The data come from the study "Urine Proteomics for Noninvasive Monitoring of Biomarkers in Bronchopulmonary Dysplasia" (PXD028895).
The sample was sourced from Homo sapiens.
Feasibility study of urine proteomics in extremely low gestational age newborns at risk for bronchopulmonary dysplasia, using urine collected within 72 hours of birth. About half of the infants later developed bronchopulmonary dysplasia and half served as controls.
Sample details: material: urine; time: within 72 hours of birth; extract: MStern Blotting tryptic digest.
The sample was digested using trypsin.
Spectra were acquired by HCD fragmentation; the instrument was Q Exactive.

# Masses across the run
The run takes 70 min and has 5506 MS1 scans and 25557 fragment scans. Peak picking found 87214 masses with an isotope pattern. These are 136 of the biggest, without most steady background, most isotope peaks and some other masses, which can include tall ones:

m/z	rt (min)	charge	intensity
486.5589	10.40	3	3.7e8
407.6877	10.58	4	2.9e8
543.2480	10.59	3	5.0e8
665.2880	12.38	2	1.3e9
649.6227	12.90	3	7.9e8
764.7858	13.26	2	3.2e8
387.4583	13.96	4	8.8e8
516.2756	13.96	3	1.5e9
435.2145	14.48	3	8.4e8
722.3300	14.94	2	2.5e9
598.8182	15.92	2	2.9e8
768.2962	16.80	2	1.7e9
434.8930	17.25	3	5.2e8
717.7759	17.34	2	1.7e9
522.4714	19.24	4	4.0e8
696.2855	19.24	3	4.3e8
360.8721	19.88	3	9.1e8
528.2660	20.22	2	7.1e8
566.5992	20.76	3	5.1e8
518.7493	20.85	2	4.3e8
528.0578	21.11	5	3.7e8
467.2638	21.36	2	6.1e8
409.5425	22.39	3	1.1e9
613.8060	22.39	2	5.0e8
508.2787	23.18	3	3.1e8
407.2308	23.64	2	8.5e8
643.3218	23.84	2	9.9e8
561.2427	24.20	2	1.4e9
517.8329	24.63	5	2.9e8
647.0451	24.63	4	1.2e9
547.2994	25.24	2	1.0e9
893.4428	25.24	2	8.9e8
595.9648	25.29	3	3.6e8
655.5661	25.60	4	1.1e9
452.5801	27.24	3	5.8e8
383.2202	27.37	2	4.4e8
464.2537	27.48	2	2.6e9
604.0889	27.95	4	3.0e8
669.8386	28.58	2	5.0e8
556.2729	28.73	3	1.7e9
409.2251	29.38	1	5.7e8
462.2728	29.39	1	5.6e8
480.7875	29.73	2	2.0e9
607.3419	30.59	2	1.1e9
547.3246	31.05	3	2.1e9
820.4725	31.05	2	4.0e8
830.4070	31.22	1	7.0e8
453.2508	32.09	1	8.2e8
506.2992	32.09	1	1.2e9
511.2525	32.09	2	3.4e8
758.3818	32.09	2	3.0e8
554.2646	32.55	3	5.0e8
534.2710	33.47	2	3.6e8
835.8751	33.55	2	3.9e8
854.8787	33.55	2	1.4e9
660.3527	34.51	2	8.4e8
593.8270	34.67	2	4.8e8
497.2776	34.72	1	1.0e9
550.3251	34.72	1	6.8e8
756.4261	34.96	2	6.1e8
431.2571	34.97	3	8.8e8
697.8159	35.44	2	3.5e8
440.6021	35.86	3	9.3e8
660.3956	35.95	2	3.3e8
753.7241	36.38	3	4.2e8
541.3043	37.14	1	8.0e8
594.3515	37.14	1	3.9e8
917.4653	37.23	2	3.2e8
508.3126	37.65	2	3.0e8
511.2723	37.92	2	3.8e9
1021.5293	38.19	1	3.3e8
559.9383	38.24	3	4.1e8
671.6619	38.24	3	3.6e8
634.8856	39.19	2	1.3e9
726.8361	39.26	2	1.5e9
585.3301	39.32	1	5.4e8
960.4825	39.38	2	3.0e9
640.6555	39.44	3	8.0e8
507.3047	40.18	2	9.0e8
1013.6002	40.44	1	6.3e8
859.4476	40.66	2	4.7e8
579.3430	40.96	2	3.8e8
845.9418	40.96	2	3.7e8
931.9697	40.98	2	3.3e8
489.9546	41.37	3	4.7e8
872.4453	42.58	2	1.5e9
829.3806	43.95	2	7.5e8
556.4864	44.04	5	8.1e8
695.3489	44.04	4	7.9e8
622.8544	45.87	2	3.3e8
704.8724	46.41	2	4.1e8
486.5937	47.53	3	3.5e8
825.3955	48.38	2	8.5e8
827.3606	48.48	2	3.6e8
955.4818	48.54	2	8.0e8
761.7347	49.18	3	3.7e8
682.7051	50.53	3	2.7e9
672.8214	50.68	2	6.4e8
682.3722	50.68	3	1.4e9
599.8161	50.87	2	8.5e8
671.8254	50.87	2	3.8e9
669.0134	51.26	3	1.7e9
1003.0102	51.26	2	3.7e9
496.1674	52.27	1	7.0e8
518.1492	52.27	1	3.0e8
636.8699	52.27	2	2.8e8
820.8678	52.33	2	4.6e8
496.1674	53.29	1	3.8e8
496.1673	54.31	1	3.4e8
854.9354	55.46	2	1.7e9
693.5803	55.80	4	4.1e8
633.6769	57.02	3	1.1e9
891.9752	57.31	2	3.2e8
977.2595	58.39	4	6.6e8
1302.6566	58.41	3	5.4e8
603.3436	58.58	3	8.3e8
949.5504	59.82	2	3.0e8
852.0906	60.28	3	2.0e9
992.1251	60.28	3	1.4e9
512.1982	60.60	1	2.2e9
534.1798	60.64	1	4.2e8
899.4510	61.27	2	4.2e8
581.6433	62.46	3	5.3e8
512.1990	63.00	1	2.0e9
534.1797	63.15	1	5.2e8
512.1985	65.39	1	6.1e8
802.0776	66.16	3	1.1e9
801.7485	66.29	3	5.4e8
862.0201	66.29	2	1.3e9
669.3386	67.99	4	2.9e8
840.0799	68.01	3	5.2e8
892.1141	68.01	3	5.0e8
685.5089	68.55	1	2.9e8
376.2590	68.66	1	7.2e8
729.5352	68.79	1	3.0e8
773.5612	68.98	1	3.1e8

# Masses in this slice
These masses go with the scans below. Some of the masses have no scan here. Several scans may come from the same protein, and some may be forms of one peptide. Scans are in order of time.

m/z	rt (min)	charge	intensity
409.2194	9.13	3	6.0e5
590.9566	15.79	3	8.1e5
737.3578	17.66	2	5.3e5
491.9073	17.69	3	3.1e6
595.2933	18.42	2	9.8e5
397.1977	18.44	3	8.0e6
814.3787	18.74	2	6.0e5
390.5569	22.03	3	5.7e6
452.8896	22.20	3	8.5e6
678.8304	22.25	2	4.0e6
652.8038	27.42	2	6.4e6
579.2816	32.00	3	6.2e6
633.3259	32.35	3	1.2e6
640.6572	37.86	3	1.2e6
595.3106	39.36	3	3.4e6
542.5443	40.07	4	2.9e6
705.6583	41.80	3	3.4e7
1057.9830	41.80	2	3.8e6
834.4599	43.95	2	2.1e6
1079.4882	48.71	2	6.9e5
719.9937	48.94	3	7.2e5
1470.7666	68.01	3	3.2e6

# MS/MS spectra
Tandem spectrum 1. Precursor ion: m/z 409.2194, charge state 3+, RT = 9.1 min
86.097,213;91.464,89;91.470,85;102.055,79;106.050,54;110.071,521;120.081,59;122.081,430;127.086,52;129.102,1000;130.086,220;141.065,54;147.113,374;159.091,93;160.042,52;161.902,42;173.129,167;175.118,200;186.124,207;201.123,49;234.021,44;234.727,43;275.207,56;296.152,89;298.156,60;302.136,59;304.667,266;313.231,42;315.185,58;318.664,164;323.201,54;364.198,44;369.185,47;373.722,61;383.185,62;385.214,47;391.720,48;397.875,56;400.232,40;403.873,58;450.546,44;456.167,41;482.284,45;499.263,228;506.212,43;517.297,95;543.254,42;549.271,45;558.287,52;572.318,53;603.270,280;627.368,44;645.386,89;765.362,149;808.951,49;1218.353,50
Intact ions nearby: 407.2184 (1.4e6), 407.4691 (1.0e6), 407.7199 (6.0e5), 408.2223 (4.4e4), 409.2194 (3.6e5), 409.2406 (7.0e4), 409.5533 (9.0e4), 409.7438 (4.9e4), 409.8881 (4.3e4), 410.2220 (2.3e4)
Explained peaks: 147.113 y1 +K, 275.207 y2 +K, 364.198 y5(2+) +HEW, 385.214 b3 +LRD, 499.263 b4 +N, 318.664 b5(2+) +H, 765.362 b6 +E, 383.185 b6(2+), 129.102 y1-H2O, 130.086 y1-NH3, 572.318 y4-H2O, 127.086 b2-NH3(2+), 86.097 imm. L/I, 102.055 imm. E, 110.071 imm. H, 159.091 imm. W
Best candidate: LRDNHEWKK
Probability correct: 0.99
Other candidates: n/a

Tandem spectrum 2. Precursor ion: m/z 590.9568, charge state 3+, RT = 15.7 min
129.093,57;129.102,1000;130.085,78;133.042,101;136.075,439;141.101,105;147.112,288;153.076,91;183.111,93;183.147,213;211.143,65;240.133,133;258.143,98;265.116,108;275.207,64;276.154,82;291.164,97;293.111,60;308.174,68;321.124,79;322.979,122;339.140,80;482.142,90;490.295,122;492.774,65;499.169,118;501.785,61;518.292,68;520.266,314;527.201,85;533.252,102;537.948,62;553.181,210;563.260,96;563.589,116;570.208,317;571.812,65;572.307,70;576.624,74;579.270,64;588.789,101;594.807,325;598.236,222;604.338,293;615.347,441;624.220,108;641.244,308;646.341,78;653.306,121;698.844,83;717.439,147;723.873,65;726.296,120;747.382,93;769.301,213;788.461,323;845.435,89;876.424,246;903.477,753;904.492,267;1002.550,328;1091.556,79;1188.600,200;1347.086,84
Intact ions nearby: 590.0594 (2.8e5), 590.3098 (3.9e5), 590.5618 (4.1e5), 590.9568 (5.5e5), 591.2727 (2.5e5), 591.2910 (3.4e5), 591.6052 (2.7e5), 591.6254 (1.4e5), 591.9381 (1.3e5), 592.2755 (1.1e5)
Explained peaks: 147.112 y1 +K, 275.207 y2 +K, 490.295 y4 +SQ, 604.338 y5 +N, 788.461 y7 +AL, 903.477 y8 +D, 1002.550 y9 +V, 501.785 y9(2+), 339.140 b3 +[Carbamyl]-HGT, 499.169 b4 +C[Carbamidomethyl], 570.208 b5 +A, 641.244 b6 +A, 321.124 b6(2+), 769.301 b7 +Q, 129.102 y1-H2O, 130.085 y1-NH3, 492.774 y9-H2O(2+), 153.076 a1, 133.042 imm. C(cam)
Best candidate: [Carbamyl]-HGTC[Carbamidomethyl]AAQVDALNSQKK
Probability correct: 0.85
Other candidates: n/a

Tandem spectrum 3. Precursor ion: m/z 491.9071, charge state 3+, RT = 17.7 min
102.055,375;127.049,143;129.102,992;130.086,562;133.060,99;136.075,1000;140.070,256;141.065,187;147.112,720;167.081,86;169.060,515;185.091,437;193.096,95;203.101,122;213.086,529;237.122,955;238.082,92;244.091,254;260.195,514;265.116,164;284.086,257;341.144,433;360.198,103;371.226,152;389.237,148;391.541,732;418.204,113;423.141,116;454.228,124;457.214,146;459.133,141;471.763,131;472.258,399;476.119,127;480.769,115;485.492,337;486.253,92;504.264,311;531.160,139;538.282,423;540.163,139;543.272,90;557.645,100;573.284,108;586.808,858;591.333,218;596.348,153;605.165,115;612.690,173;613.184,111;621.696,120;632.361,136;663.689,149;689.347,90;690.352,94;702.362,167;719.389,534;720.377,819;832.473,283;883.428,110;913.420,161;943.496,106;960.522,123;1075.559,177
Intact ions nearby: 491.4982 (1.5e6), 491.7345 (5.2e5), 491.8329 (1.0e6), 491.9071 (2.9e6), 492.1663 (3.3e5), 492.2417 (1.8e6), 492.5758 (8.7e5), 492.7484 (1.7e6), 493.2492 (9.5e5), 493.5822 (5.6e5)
Explained peaks: 147.112 y1 +K, 260.195 y2 +L, 389.237 y3 +E, 504.264 y4 +D, 632.361 y5 +K, 719.389 y6 +S, 360.198 y6(2+), 832.473 y7 +L, 960.522 y8 +Q, 480.769 y8(2+), 1075.559 y9 +D, 538.282 y9(2+), 586.808 y10(2+) +P, 391.541 y10(3+), 129.102 y1-H2O, 130.086 y1-NH3, 371.226 y3-H2O, 486.253 y4-H2O, 702.362 y6-NH3, 943.496 y8-NH3, 471.763 y8-H2O(2+), 472.258 y8-NH3(2+), 169.060 b2-H2O, 284.086 b3-H2O, 102.055 a1, 185.091 int DP-CO, 213.086 int DP, 244.091 int DQ, 341.144 int PDQ, 454.228 int PDQL
Best candidate: EGDPDQLSKDELK
Probability correct: 0.99
Other candidates: n/a

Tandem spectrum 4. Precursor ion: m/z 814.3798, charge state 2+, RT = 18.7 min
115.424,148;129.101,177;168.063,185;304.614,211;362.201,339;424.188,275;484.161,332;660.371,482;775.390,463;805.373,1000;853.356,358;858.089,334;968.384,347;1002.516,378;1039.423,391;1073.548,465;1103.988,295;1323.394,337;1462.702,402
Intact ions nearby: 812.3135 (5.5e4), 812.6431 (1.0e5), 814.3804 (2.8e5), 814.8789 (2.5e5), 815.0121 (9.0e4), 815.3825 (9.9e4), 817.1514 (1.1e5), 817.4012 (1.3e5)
Explained peaks: 362.201 y3 +SQK, 660.371 y6 +ALN, 775.390 y7 +D, 1002.516 y9 +QV, 1073.548 y10 +A, 1462.702 y14, 484.161 b4, 853.356 b8, 968.384 b9 +D, 1039.423 b10 +A, 129.101 y1-H2O, 805.373 p-H2O(2+)
Best candidate: [Formyl]-HGTC[Carbamidomethyl]AAQVDALNSQK
Probability correct: 0.80
Other candidates: n/a

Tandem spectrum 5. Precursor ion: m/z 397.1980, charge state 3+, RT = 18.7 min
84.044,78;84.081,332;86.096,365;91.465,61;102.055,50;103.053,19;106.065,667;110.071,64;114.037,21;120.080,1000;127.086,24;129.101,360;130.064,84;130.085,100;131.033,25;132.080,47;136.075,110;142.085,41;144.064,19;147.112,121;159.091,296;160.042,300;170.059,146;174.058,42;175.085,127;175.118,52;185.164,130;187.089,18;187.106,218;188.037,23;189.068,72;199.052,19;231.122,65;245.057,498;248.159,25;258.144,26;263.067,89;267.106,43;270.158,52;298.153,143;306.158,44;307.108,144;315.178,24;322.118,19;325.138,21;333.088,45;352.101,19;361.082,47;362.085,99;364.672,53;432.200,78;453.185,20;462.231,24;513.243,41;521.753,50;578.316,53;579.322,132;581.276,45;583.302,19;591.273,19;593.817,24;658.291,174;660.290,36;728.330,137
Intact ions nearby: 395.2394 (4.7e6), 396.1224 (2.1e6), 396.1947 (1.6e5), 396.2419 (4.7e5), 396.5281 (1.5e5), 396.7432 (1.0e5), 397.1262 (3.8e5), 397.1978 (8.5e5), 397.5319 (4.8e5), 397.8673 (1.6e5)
Explained peaks: 147.112 y1 +K, 462.231 y3 +WE, 591.273 y4 +E, 728.330 y5 +H, 364.672 y5(2+), 521.753 y7(2+) +WK, 129.101 y1-H2O, 130.085 y1-NH3, 258.144 y2-H2O, 513.243 y7-NH3(2+), 306.158 a2, 453.185 int HEW, 581.276 int WKHE, 84.044 imm. E-H2O, 84.081 imm. K-NH3, 102.055 imm. E, 110.071 imm. H, 120.080 imm. F, 159.091 imm. W
Best candidate: FWKHEWEK
Probability correct: 0.99
Other candidates: n/a

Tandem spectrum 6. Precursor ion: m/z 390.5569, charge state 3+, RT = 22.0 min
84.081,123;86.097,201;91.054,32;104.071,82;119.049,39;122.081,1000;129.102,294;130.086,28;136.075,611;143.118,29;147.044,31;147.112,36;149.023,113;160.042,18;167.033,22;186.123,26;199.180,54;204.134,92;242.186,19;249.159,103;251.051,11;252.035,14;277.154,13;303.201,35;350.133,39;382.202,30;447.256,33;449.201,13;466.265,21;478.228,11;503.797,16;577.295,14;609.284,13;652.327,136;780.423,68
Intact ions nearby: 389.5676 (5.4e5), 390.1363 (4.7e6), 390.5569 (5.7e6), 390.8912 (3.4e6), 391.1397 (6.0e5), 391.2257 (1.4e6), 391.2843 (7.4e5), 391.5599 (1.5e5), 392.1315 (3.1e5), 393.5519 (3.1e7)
Explained peaks: 147.112 y1 +K, 204.134 y2 +G, 303.201 y3 +V, 466.265 y4 +Y, 652.327 y6 +GE, 780.423 y7 +K, 447.256 y8(2+) +L, 503.797 y9(2+) +L, 277.154 b2 +YL, 129.102 y1-H2O, 130.086 y1-NH3, 186.123 y2-H2O, 577.295 y5-H2O, 382.202 y7-NH3(2+), 249.159 a2, 242.186 int LK, 350.133 int GEY, 449.201 int GEYV, 478.228 int KGEY, 84.081 imm. K-NH3, 86.097 imm. L/I, 136.075 imm. Y
Best candidate: YLLKGEYVGK
Probability correct: 0.99
Other candidates: n/a

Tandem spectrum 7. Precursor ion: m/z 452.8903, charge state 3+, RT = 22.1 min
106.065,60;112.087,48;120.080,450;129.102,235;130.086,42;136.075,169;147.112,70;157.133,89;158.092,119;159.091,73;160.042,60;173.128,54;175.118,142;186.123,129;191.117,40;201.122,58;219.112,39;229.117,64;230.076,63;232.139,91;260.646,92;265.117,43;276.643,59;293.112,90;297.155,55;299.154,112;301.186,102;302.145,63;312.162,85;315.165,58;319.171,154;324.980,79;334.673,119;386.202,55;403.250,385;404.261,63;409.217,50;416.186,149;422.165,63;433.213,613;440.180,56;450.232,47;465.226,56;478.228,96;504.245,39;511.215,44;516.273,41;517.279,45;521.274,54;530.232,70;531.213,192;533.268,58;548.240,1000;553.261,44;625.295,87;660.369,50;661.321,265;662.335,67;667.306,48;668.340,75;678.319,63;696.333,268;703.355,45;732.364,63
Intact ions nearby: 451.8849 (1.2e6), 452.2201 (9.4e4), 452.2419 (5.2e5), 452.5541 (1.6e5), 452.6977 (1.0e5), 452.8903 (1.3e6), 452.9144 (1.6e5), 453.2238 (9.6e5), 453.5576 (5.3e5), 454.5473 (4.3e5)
Explained peaks: 175.118 y1 +R, 232.139 y2 +G, 319.171 y3 +S, 433.213 y4 +N, 548.240 y5 +D, 661.321 y6 +I, 732.364 y7 +A, 186.123 b2 +GK, 315.165 b3 +E, 478.228 b4 +Y, 625.295 b5 +F, 696.333 b6 +A, 158.092 y1-NH3, 302.145 y3-NH3, 416.186 y4-NH3, 530.232 y5-H2O, 531.213 y5-NH3, 297.155 b3-H2O, 678.319 b6-H2O, 450.232 a4, 668.340 a6, 191.117 int FA-CO, 201.122 int ID-CO, 219.112 int FA, 229.117 int ID, 230.076 int DN, 265.117 int EY-CO, 293.112 int EY, 440.180 int EYF, 511.215 int EYFA, 112.087 imm. R-NH3, 120.080 imm. F, 136.075 imm. Y
Best candidate: GKEYFAIDNSGR
Probability correct: 0.99
Other candidates: n/a

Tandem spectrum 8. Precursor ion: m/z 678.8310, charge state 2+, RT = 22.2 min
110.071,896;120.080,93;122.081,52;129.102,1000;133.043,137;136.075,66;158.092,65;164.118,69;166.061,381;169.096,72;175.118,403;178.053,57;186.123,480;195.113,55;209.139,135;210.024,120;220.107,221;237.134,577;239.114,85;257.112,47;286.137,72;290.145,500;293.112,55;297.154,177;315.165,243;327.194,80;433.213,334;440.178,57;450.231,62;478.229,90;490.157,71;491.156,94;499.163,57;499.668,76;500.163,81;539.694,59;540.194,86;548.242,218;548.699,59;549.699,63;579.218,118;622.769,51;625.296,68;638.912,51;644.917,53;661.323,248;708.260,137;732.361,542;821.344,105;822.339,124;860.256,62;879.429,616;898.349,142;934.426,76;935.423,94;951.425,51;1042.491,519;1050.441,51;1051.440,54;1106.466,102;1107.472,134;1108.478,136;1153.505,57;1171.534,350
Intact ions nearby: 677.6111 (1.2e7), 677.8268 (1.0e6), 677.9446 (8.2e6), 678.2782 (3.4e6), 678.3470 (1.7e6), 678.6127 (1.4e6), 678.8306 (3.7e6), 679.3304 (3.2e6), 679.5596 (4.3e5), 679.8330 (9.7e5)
The same neutral mass as scan 7, in a different charge state and at about the same time. Shared peaks include scan 7's b3, b4, b5, y1, y4, y5, y6 and y7.
Explained peaks: 175.118 y1 +R, 433.213 y4 +NSG, 548.242 y5 +D, 661.323 y6 +I, 732.361 y7 +A, 879.429 y8 +F, 1042.491 y9 +Y, 1171.534 y10 +E, 186.123 b2 +GK, 315.165 b3 +E, 478.229 b4 +Y, 625.296 b5 +F, 158.092 y1-NH3, 169.096 b2-NH3, 297.154 b3-H2O, 450.231 a4, 293.112 int EY, 440.178 int EYF, 120.080 imm. F, 136.075 imm. Y
Best candidate: GKEYFAIDNSGR
Probability correct: 0.99
Other candidates: n/a

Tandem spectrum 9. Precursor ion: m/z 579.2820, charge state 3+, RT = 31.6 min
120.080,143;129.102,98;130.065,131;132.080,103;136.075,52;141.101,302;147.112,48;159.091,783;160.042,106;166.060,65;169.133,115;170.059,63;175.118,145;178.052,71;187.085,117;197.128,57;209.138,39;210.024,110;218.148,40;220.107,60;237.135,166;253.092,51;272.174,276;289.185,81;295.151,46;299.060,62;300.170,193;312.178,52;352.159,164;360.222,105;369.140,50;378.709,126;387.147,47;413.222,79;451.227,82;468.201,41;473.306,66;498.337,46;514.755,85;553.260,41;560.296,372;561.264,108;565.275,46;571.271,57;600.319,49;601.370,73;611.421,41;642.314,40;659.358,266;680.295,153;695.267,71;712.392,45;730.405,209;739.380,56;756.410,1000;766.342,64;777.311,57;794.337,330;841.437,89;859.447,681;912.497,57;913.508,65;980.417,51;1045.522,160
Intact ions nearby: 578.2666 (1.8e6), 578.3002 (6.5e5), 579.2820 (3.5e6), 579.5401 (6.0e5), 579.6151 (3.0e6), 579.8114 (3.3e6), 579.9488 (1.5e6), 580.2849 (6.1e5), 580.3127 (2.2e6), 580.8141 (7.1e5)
Explained peaks: 175.118 y1 +R, 312.178 y2 +H, 413.222 y3 +T, 560.296 y4 +F, 659.358 y5 +V, 756.410 y6 +P, 378.709 y6(2+), 237.135 b2 +VH, 352.159 b3 +D, 451.227 b4 +V, 565.275 b5 +N, 680.295 b6 +D, 794.337 b7 +N, 980.417 b8 +W, 295.151 y2-NH3, 739.380 y6-NH3, 777.311 b7-NH3, 209.138 a2, 766.342 a7, 169.133 int PV-CO, 197.128 int PV, 253.092 int HD, 120.080 imm. F, 159.091 imm. W
Best candidate: VHDVNDNWPVFTHR
Probability correct: 0.99
Other candidates: n/a
Probably mixed in: LWEEQLAAAK, 2+, precursor 579.81. Ions: 147.112 y1, 218.148 y2, 289.185 y3, 300.170 b2, 360.222 y4, 473.306 y5, 730.405 y7, 859.447 y8, 1045.522 y9

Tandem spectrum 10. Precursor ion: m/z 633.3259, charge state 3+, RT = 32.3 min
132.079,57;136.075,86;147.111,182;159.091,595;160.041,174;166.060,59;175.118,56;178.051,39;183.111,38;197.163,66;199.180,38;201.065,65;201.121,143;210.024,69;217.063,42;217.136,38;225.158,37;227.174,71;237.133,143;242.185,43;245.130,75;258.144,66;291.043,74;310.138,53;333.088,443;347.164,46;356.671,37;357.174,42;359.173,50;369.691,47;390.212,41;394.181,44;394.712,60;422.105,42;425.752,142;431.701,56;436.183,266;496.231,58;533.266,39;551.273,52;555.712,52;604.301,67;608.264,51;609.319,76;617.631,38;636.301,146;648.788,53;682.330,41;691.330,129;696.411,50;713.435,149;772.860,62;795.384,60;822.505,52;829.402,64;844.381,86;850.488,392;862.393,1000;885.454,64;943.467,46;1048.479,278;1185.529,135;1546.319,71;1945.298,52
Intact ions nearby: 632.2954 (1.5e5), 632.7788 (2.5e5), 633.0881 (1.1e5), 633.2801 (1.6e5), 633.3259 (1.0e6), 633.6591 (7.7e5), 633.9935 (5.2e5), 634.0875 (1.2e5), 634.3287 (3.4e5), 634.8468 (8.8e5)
Explained peaks: 147.111 y1 +K, 436.183 y3 +C[Carbamidomethyl]E, 636.301 y5 +TV, 862.393 y7 +PE, 431.701 y7(2+), 1048.479 y8 +W, 1185.529 y9 +H, 242.185 b2 +KL, 713.435 b6, 850.488 b7 +H, 425.752 b7(2+), 258.144 y2-H2O, 310.138 y5-NH3(2+), 844.381 y7-H2O, 648.788 y10-NH3(2+), 225.158 b2-NH3, 696.411 b6-NH3, 183.111 int TV-H2O, 199.180 int LI-CO, 201.121 int TV, 217.136 int IM-CO, 227.174 int LI, 245.130 int IM, 359.173 int MVQ, 496.231 int MVQH, 551.273 int VQHW, 159.091 imm. W
Best candidate: KLIMVQHWPETVC[Carbamidomethyl]EK
Probability correct: 0.99
Other candidates: n/a

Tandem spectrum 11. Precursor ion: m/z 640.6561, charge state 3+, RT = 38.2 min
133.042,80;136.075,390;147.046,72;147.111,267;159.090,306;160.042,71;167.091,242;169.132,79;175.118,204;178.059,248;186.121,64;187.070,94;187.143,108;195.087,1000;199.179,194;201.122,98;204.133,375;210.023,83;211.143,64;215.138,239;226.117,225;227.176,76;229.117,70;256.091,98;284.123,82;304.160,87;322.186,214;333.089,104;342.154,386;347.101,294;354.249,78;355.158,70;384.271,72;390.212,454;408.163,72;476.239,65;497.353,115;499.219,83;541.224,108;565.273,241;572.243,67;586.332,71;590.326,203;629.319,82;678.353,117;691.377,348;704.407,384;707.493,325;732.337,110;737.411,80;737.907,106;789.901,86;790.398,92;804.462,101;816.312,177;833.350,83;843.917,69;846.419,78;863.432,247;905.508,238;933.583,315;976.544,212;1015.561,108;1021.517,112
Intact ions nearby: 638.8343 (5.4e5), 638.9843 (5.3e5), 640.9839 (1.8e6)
Explained peaks: 147.111 y1 +K, 204.133 y2 +G, 390.212 y3 +W, 590.326 y5 +SL, 691.377 y6 +T, 804.462 y7 +I, 905.508 y8 +T, 976.544 y9 +A, 789.901 y14(2+), 863.432 y15(2+) +F, 195.087 b2 +GH, 342.154 b3 +F, 572.243 b5 +TE, 816.312 b7 +ED, 186.121 y2-H2O, 499.219 b9-H2O(2+), 167.091 a2, 187.143 int TI-CO, 201.122 int SL, 215.138 int TI, 159.090 imm. W, 790.398 y14(2+) M+1
Best candidate: GHFTEEDKATITSLWGK
Probability correct: 0.99
Other candidates: n/a

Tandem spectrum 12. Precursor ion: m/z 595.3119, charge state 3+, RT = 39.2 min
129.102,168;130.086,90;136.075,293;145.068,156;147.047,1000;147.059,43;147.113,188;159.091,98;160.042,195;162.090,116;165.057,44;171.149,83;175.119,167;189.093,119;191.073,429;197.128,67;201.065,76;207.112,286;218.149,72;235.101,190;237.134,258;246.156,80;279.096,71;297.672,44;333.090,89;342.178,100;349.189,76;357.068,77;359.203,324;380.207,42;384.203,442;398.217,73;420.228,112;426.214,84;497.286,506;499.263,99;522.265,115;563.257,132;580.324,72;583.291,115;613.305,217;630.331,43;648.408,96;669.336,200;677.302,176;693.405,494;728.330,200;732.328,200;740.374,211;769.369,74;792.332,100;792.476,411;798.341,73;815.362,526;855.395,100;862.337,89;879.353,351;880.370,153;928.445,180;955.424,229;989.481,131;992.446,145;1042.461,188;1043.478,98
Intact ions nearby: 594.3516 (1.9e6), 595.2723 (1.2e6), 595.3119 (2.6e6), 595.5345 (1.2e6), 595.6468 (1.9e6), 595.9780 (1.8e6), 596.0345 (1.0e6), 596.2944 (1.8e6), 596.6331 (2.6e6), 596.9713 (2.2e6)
Explained peaks: 175.119 y1 +R, 359.203 y3 +PS, 563.257 y5 +GM[Oxidation], 677.302 y6 +N, 792.332 y7 +D, 879.353 y8 +S, 992.446 y9 +I, 237.134 b2 +VH, 384.203 b3 +F, 497.286 b4 +L, 297.672 b5(2+) +P, 693.405 b6 +V, 792.476 b7 +V, 342.178 y3-NH3, 499.263 y5-CH4SO, 613.305 y6-CH4SO, 728.330 y7-CH4SO, 815.362 y8-CH4SO, 862.337 y8-NH3, 928.445 y9-CH4SO, 398.217 int HFL
Best candidate: VHFLPVVISDNGM[Oxidation]PSR
Probability correct: 0.99
Other candidates: n/a
Probably mixed in: GDYDAFFEAR, 2+, precursor 595.76. Ions: 246.156 y2, 522.265 y4, 669.336 y5, 740.374 y6, 855.395 y7

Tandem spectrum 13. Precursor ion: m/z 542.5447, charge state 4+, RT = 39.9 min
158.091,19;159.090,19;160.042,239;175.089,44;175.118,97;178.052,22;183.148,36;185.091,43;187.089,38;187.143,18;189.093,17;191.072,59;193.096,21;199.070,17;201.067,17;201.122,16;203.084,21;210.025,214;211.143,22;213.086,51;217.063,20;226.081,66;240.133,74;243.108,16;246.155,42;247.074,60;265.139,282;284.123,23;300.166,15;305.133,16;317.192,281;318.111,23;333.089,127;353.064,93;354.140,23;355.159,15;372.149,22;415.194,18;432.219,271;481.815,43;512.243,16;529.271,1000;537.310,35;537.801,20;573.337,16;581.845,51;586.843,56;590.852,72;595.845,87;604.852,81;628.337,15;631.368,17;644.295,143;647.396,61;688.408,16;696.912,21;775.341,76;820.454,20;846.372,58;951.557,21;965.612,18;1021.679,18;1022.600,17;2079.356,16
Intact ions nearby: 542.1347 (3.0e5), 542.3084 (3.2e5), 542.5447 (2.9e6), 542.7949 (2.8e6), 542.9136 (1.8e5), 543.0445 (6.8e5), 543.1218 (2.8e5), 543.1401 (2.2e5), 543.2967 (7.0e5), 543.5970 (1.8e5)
Explained peaks: 175.118 y1 +R, 246.155 y2 +A, 317.192 y3 +A, 432.219 y4 +D, 529.271 y5 +P, 265.139 y5(2+), 644.295 y6 +D, 775.341 y7 +M, 846.372 y8 +A, 372.149 b3 +ENQ, 628.337 b5 +KK, 951.557 b8 +PLI, 604.852 b11(2+) +GTV, 696.912 b13(2+) +LA, 158.091 y1-NH3, 300.166 y3-NH3, 415.194 y4-NH3, 512.243 y5-NH3, 226.081 b2-H2O, 354.140 b3-H2O, 595.845 b11-H2O(2+), 175.089 int AM-CO, 183.148 int PL-CO, 185.091 int DP-CO, 201.122 int TV, 203.084 int AM, 211.143 int PL, 213.086 int DP, 243.108 int NQ, 247.074 int MD, 284.123 int PDA, 318.111 int AMD, 355.159 int PDAA
Best candidate: ENQKKPLIGTVLAMDPDAAR
Probability correct: 0.99
Other candidates: n/a

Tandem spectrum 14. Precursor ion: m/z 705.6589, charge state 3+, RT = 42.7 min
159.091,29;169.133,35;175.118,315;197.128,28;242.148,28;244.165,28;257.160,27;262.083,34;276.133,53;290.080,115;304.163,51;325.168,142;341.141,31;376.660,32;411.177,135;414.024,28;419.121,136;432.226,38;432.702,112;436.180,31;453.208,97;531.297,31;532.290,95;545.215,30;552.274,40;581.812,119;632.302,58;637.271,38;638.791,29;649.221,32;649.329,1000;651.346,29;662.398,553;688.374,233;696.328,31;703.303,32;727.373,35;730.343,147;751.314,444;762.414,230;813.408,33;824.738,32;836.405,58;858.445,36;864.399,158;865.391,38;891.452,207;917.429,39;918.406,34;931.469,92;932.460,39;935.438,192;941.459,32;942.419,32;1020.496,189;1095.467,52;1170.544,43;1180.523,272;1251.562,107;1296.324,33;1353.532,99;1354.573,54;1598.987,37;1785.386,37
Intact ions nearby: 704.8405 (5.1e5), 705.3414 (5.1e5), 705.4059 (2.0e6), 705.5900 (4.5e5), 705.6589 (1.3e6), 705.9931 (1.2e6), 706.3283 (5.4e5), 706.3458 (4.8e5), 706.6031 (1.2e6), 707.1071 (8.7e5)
Explained peaks: 175.118 y1 +R, 453.208 y3 +YD, 552.274 y4 +V, 649.329 y5 +P, 325.168 y5(2+), 762.414 y6 +L, 891.452 y7 +E, 1020.496 y8 +E, 1180.523 y9 +C[Carbamidomethyl], 1251.562 y10 +A, 411.177 b3 +HSW, 637.271 b5 +PE, 751.314 b6 +N, 864.399 b7 +L, 432.702 b7(2+), 935.438 b8 +A, 1095.467 b9 +C[Carbamidomethyl], 436.180 y3-NH3, 632.302 y5-NH3, 917.429 b8-H2O, 918.406 b8-NH3, 836.405 a7, 169.133 int PV-CO, 197.128 int PV, 262.083 int C[Carbamidomethyl]E-CO, 290.080 int C[Carbamidomethyl]E, 419.121 int C[Carbamidomethyl]EE, 159.091 imm. W
Best candidate: HSWPENLAC[Carbamidomethyl]EELPVYDR
Probability correct: 0.99
Other candidates: n/a

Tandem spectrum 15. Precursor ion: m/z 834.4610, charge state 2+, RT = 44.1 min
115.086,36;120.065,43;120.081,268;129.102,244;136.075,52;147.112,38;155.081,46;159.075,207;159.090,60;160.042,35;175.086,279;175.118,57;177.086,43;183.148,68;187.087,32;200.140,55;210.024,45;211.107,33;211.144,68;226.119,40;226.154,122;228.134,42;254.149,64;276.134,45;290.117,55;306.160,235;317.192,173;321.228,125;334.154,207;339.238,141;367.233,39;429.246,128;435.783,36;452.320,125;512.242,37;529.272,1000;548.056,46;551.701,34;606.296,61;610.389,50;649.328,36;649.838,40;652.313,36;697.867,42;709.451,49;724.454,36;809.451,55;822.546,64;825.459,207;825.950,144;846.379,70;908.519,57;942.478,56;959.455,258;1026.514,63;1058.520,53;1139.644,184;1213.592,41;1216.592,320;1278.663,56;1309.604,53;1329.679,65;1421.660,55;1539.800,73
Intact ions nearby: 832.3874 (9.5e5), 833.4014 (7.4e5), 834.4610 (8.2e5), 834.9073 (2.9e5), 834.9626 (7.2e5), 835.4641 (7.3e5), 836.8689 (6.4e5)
Relative to scan 13, this peptide measures about 499.24 Da lighter. The peaks in common include that scan's y1, y3, y5 and y8. Moved by the same mass: scan 13's b8 to 452.320 (b4 here).
Explained peaks: 175.118 y1 +R, 317.192 y3 +AA, 529.272 y5 +PD, 846.379 y8 +AMD, 959.455 y9 +L, 1058.520 y10 +V, 1216.592 y12 +GT, 1329.679 y13 +I, 1539.800 y15 +PL, 226.154 b2 +KP, 339.238 b3 +L, 452.320 b4 +I, 610.389 b6 +GT, 709.451 b7 +V, 822.546 b8 +L, 1139.644 b11 +AMD, 512.242 y5-NH3, 321.228 b3-H2O, 825.459 p-H2O(2+), 825.950 p-NH3(2+), 159.075 int GT, 183.148 int PL-CO, 211.144 int PL
Best candidate: KPLIGTVLAMDPDAAR
Probability correct: 0.99
Other candidates: n/a

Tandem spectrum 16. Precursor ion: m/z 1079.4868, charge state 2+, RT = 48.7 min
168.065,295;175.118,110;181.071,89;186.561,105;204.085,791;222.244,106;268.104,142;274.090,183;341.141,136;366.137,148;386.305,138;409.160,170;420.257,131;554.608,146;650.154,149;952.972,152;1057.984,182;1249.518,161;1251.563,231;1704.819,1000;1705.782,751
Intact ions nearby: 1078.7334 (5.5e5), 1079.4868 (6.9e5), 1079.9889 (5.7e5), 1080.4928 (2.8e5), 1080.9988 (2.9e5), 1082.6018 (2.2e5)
Explained peaks: 175.118 y1 +R, 1251.563 y10, 1704.819 y14, 181.071 b1 +[Carbamyl]-H, 268.104 b2 +S, 1705.782 b14, 1249.518 b10-H2O
Best candidate: [Carbamyl]-HSWPENLAC[Carbamidomethyl]EELPVYDR
Probability correct: 0.35
Other candidates: n/a

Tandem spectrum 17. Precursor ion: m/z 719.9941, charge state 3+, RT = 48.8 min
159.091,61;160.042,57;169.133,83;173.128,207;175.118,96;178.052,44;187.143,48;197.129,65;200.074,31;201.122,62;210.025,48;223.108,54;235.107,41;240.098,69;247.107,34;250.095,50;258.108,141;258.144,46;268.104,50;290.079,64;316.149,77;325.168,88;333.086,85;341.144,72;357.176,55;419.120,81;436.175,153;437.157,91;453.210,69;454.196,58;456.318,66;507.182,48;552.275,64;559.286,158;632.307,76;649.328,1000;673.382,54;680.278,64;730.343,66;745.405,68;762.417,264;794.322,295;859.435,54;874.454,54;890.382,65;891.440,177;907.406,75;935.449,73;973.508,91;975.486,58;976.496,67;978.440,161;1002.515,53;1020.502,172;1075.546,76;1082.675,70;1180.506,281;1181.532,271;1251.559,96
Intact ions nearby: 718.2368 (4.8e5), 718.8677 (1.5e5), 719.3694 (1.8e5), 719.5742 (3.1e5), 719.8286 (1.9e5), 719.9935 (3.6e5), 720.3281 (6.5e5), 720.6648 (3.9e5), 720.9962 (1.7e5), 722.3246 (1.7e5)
Against scan 14, this peptide measures about 43.01 Da heavier. Recurring here: scan 14's y3, y4, y5, y5(2+), y6, y7, y8 and y10. Shifted by that mass: scan 14's b5 to 680.278, b6 to 794.322, b7 to 907.406, b8 to 978.440.
Explained peaks: 175.118 y1 +R, 453.210 y3 +YD, 552.275 y4 +V, 649.328 y5 +P, 325.168 y5(2+), 762.417 y6 +L, 891.440 y7 +E, 1020.502 y8 +E, 1251.559 y10 +AC[Carbamidomethyl], 268.104 b2 +[Carbamyl]-HS, 680.278 b5 +WPE, 794.322 b6 +N, 907.406 b7 +L, 978.440 b8 +A, 632.307 y5-NH3, 250.095 b2-H2O, 436.175 b3-H2O, 890.382 b7-NH3, 169.133 int PV-CO, 197.129 int PV, 290.079 int C[Carbamidomethyl]E, 341.144 int PEN, 357.176 int ENL, 419.120 int C[Carbamidomethyl]EE, 159.091 imm. W
Best candidate: [Carbamyl]-HSWPENLAC[Carbamidomethyl]EELPVYDR
Probability correct: 0.85
Other candidates: n/a

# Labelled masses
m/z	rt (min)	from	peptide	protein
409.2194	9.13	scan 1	LRDNHEWKK	RNASET2
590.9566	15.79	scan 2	[Carbamyl]-HGTC[Carbamidomethyl]AAQVDALNSQKK	RNASET2
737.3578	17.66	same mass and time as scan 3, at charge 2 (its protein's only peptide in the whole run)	EGDPDQLSKDELK	S100G (rests on one peptide)
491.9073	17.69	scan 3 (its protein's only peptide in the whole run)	EGDPDQLSKDELK	S100G (rests on one peptide)
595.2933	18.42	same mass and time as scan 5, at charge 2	FWKHEWEK	RNASET2
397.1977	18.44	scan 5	FWKHEWEK	RNASET2
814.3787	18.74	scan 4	[Formyl]-HGTC[Carbamidomethyl]AAQVDALNSQK (uncertain)	RNASET2, if the peptide is right
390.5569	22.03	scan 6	YLLKGEYVGK	CDH5
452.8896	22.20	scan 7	GKEYFAIDNSGR	CDH5
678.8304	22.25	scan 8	GKEYFAIDNSGR	CDH5
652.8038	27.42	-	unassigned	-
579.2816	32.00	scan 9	VHDVNDNWPVFTHR	CDH5
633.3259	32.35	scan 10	KLIMVQHWPETVC[Carbamidomethyl]EK	RNASET2
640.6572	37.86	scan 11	GHFTEEDKATITSLWGK	HBG2 (or a close relative)
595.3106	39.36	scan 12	VHFLPVVISDNGM[Oxidation]PSR	CDH5
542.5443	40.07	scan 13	ENQKKPLIGTVLAMDPDAAR	CDH5
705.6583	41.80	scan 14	HSWPENLAC[Carbamidomethyl]EELPVYDR	FRZB
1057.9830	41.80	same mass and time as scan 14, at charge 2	HSWPENLAC[Carbamidomethyl]EELPVYDR	FRZB
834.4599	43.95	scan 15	KPLIGTVLAMDPDAAR	CDH5
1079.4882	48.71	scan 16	[Carbamyl]-HSWPENLAC[Carbamidomethyl]EELPVYDR (only a guess)	FRZB, if the peptide is right
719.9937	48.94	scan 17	[Carbamyl]-HSWPENLAC[Carbamidomethyl]EELPVYDR	FRZB
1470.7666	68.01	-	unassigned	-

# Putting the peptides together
- Scans 1, 2, 5 and 10: 4 peptides of Ribonuclease T2 (RNASET2, O00584). These scans cover residues 28-50 and 110-133 of its 256 residues. Scan 4 may belong here too.
- Scans 6, 7, 8, 9, 12, 13 and 15: 6 peptides of Cadherin-5 (CDH5, P33151). These scans cover residues 82-91, 141-154, 196-207, 383-402 and 550-565 of its 784 residues.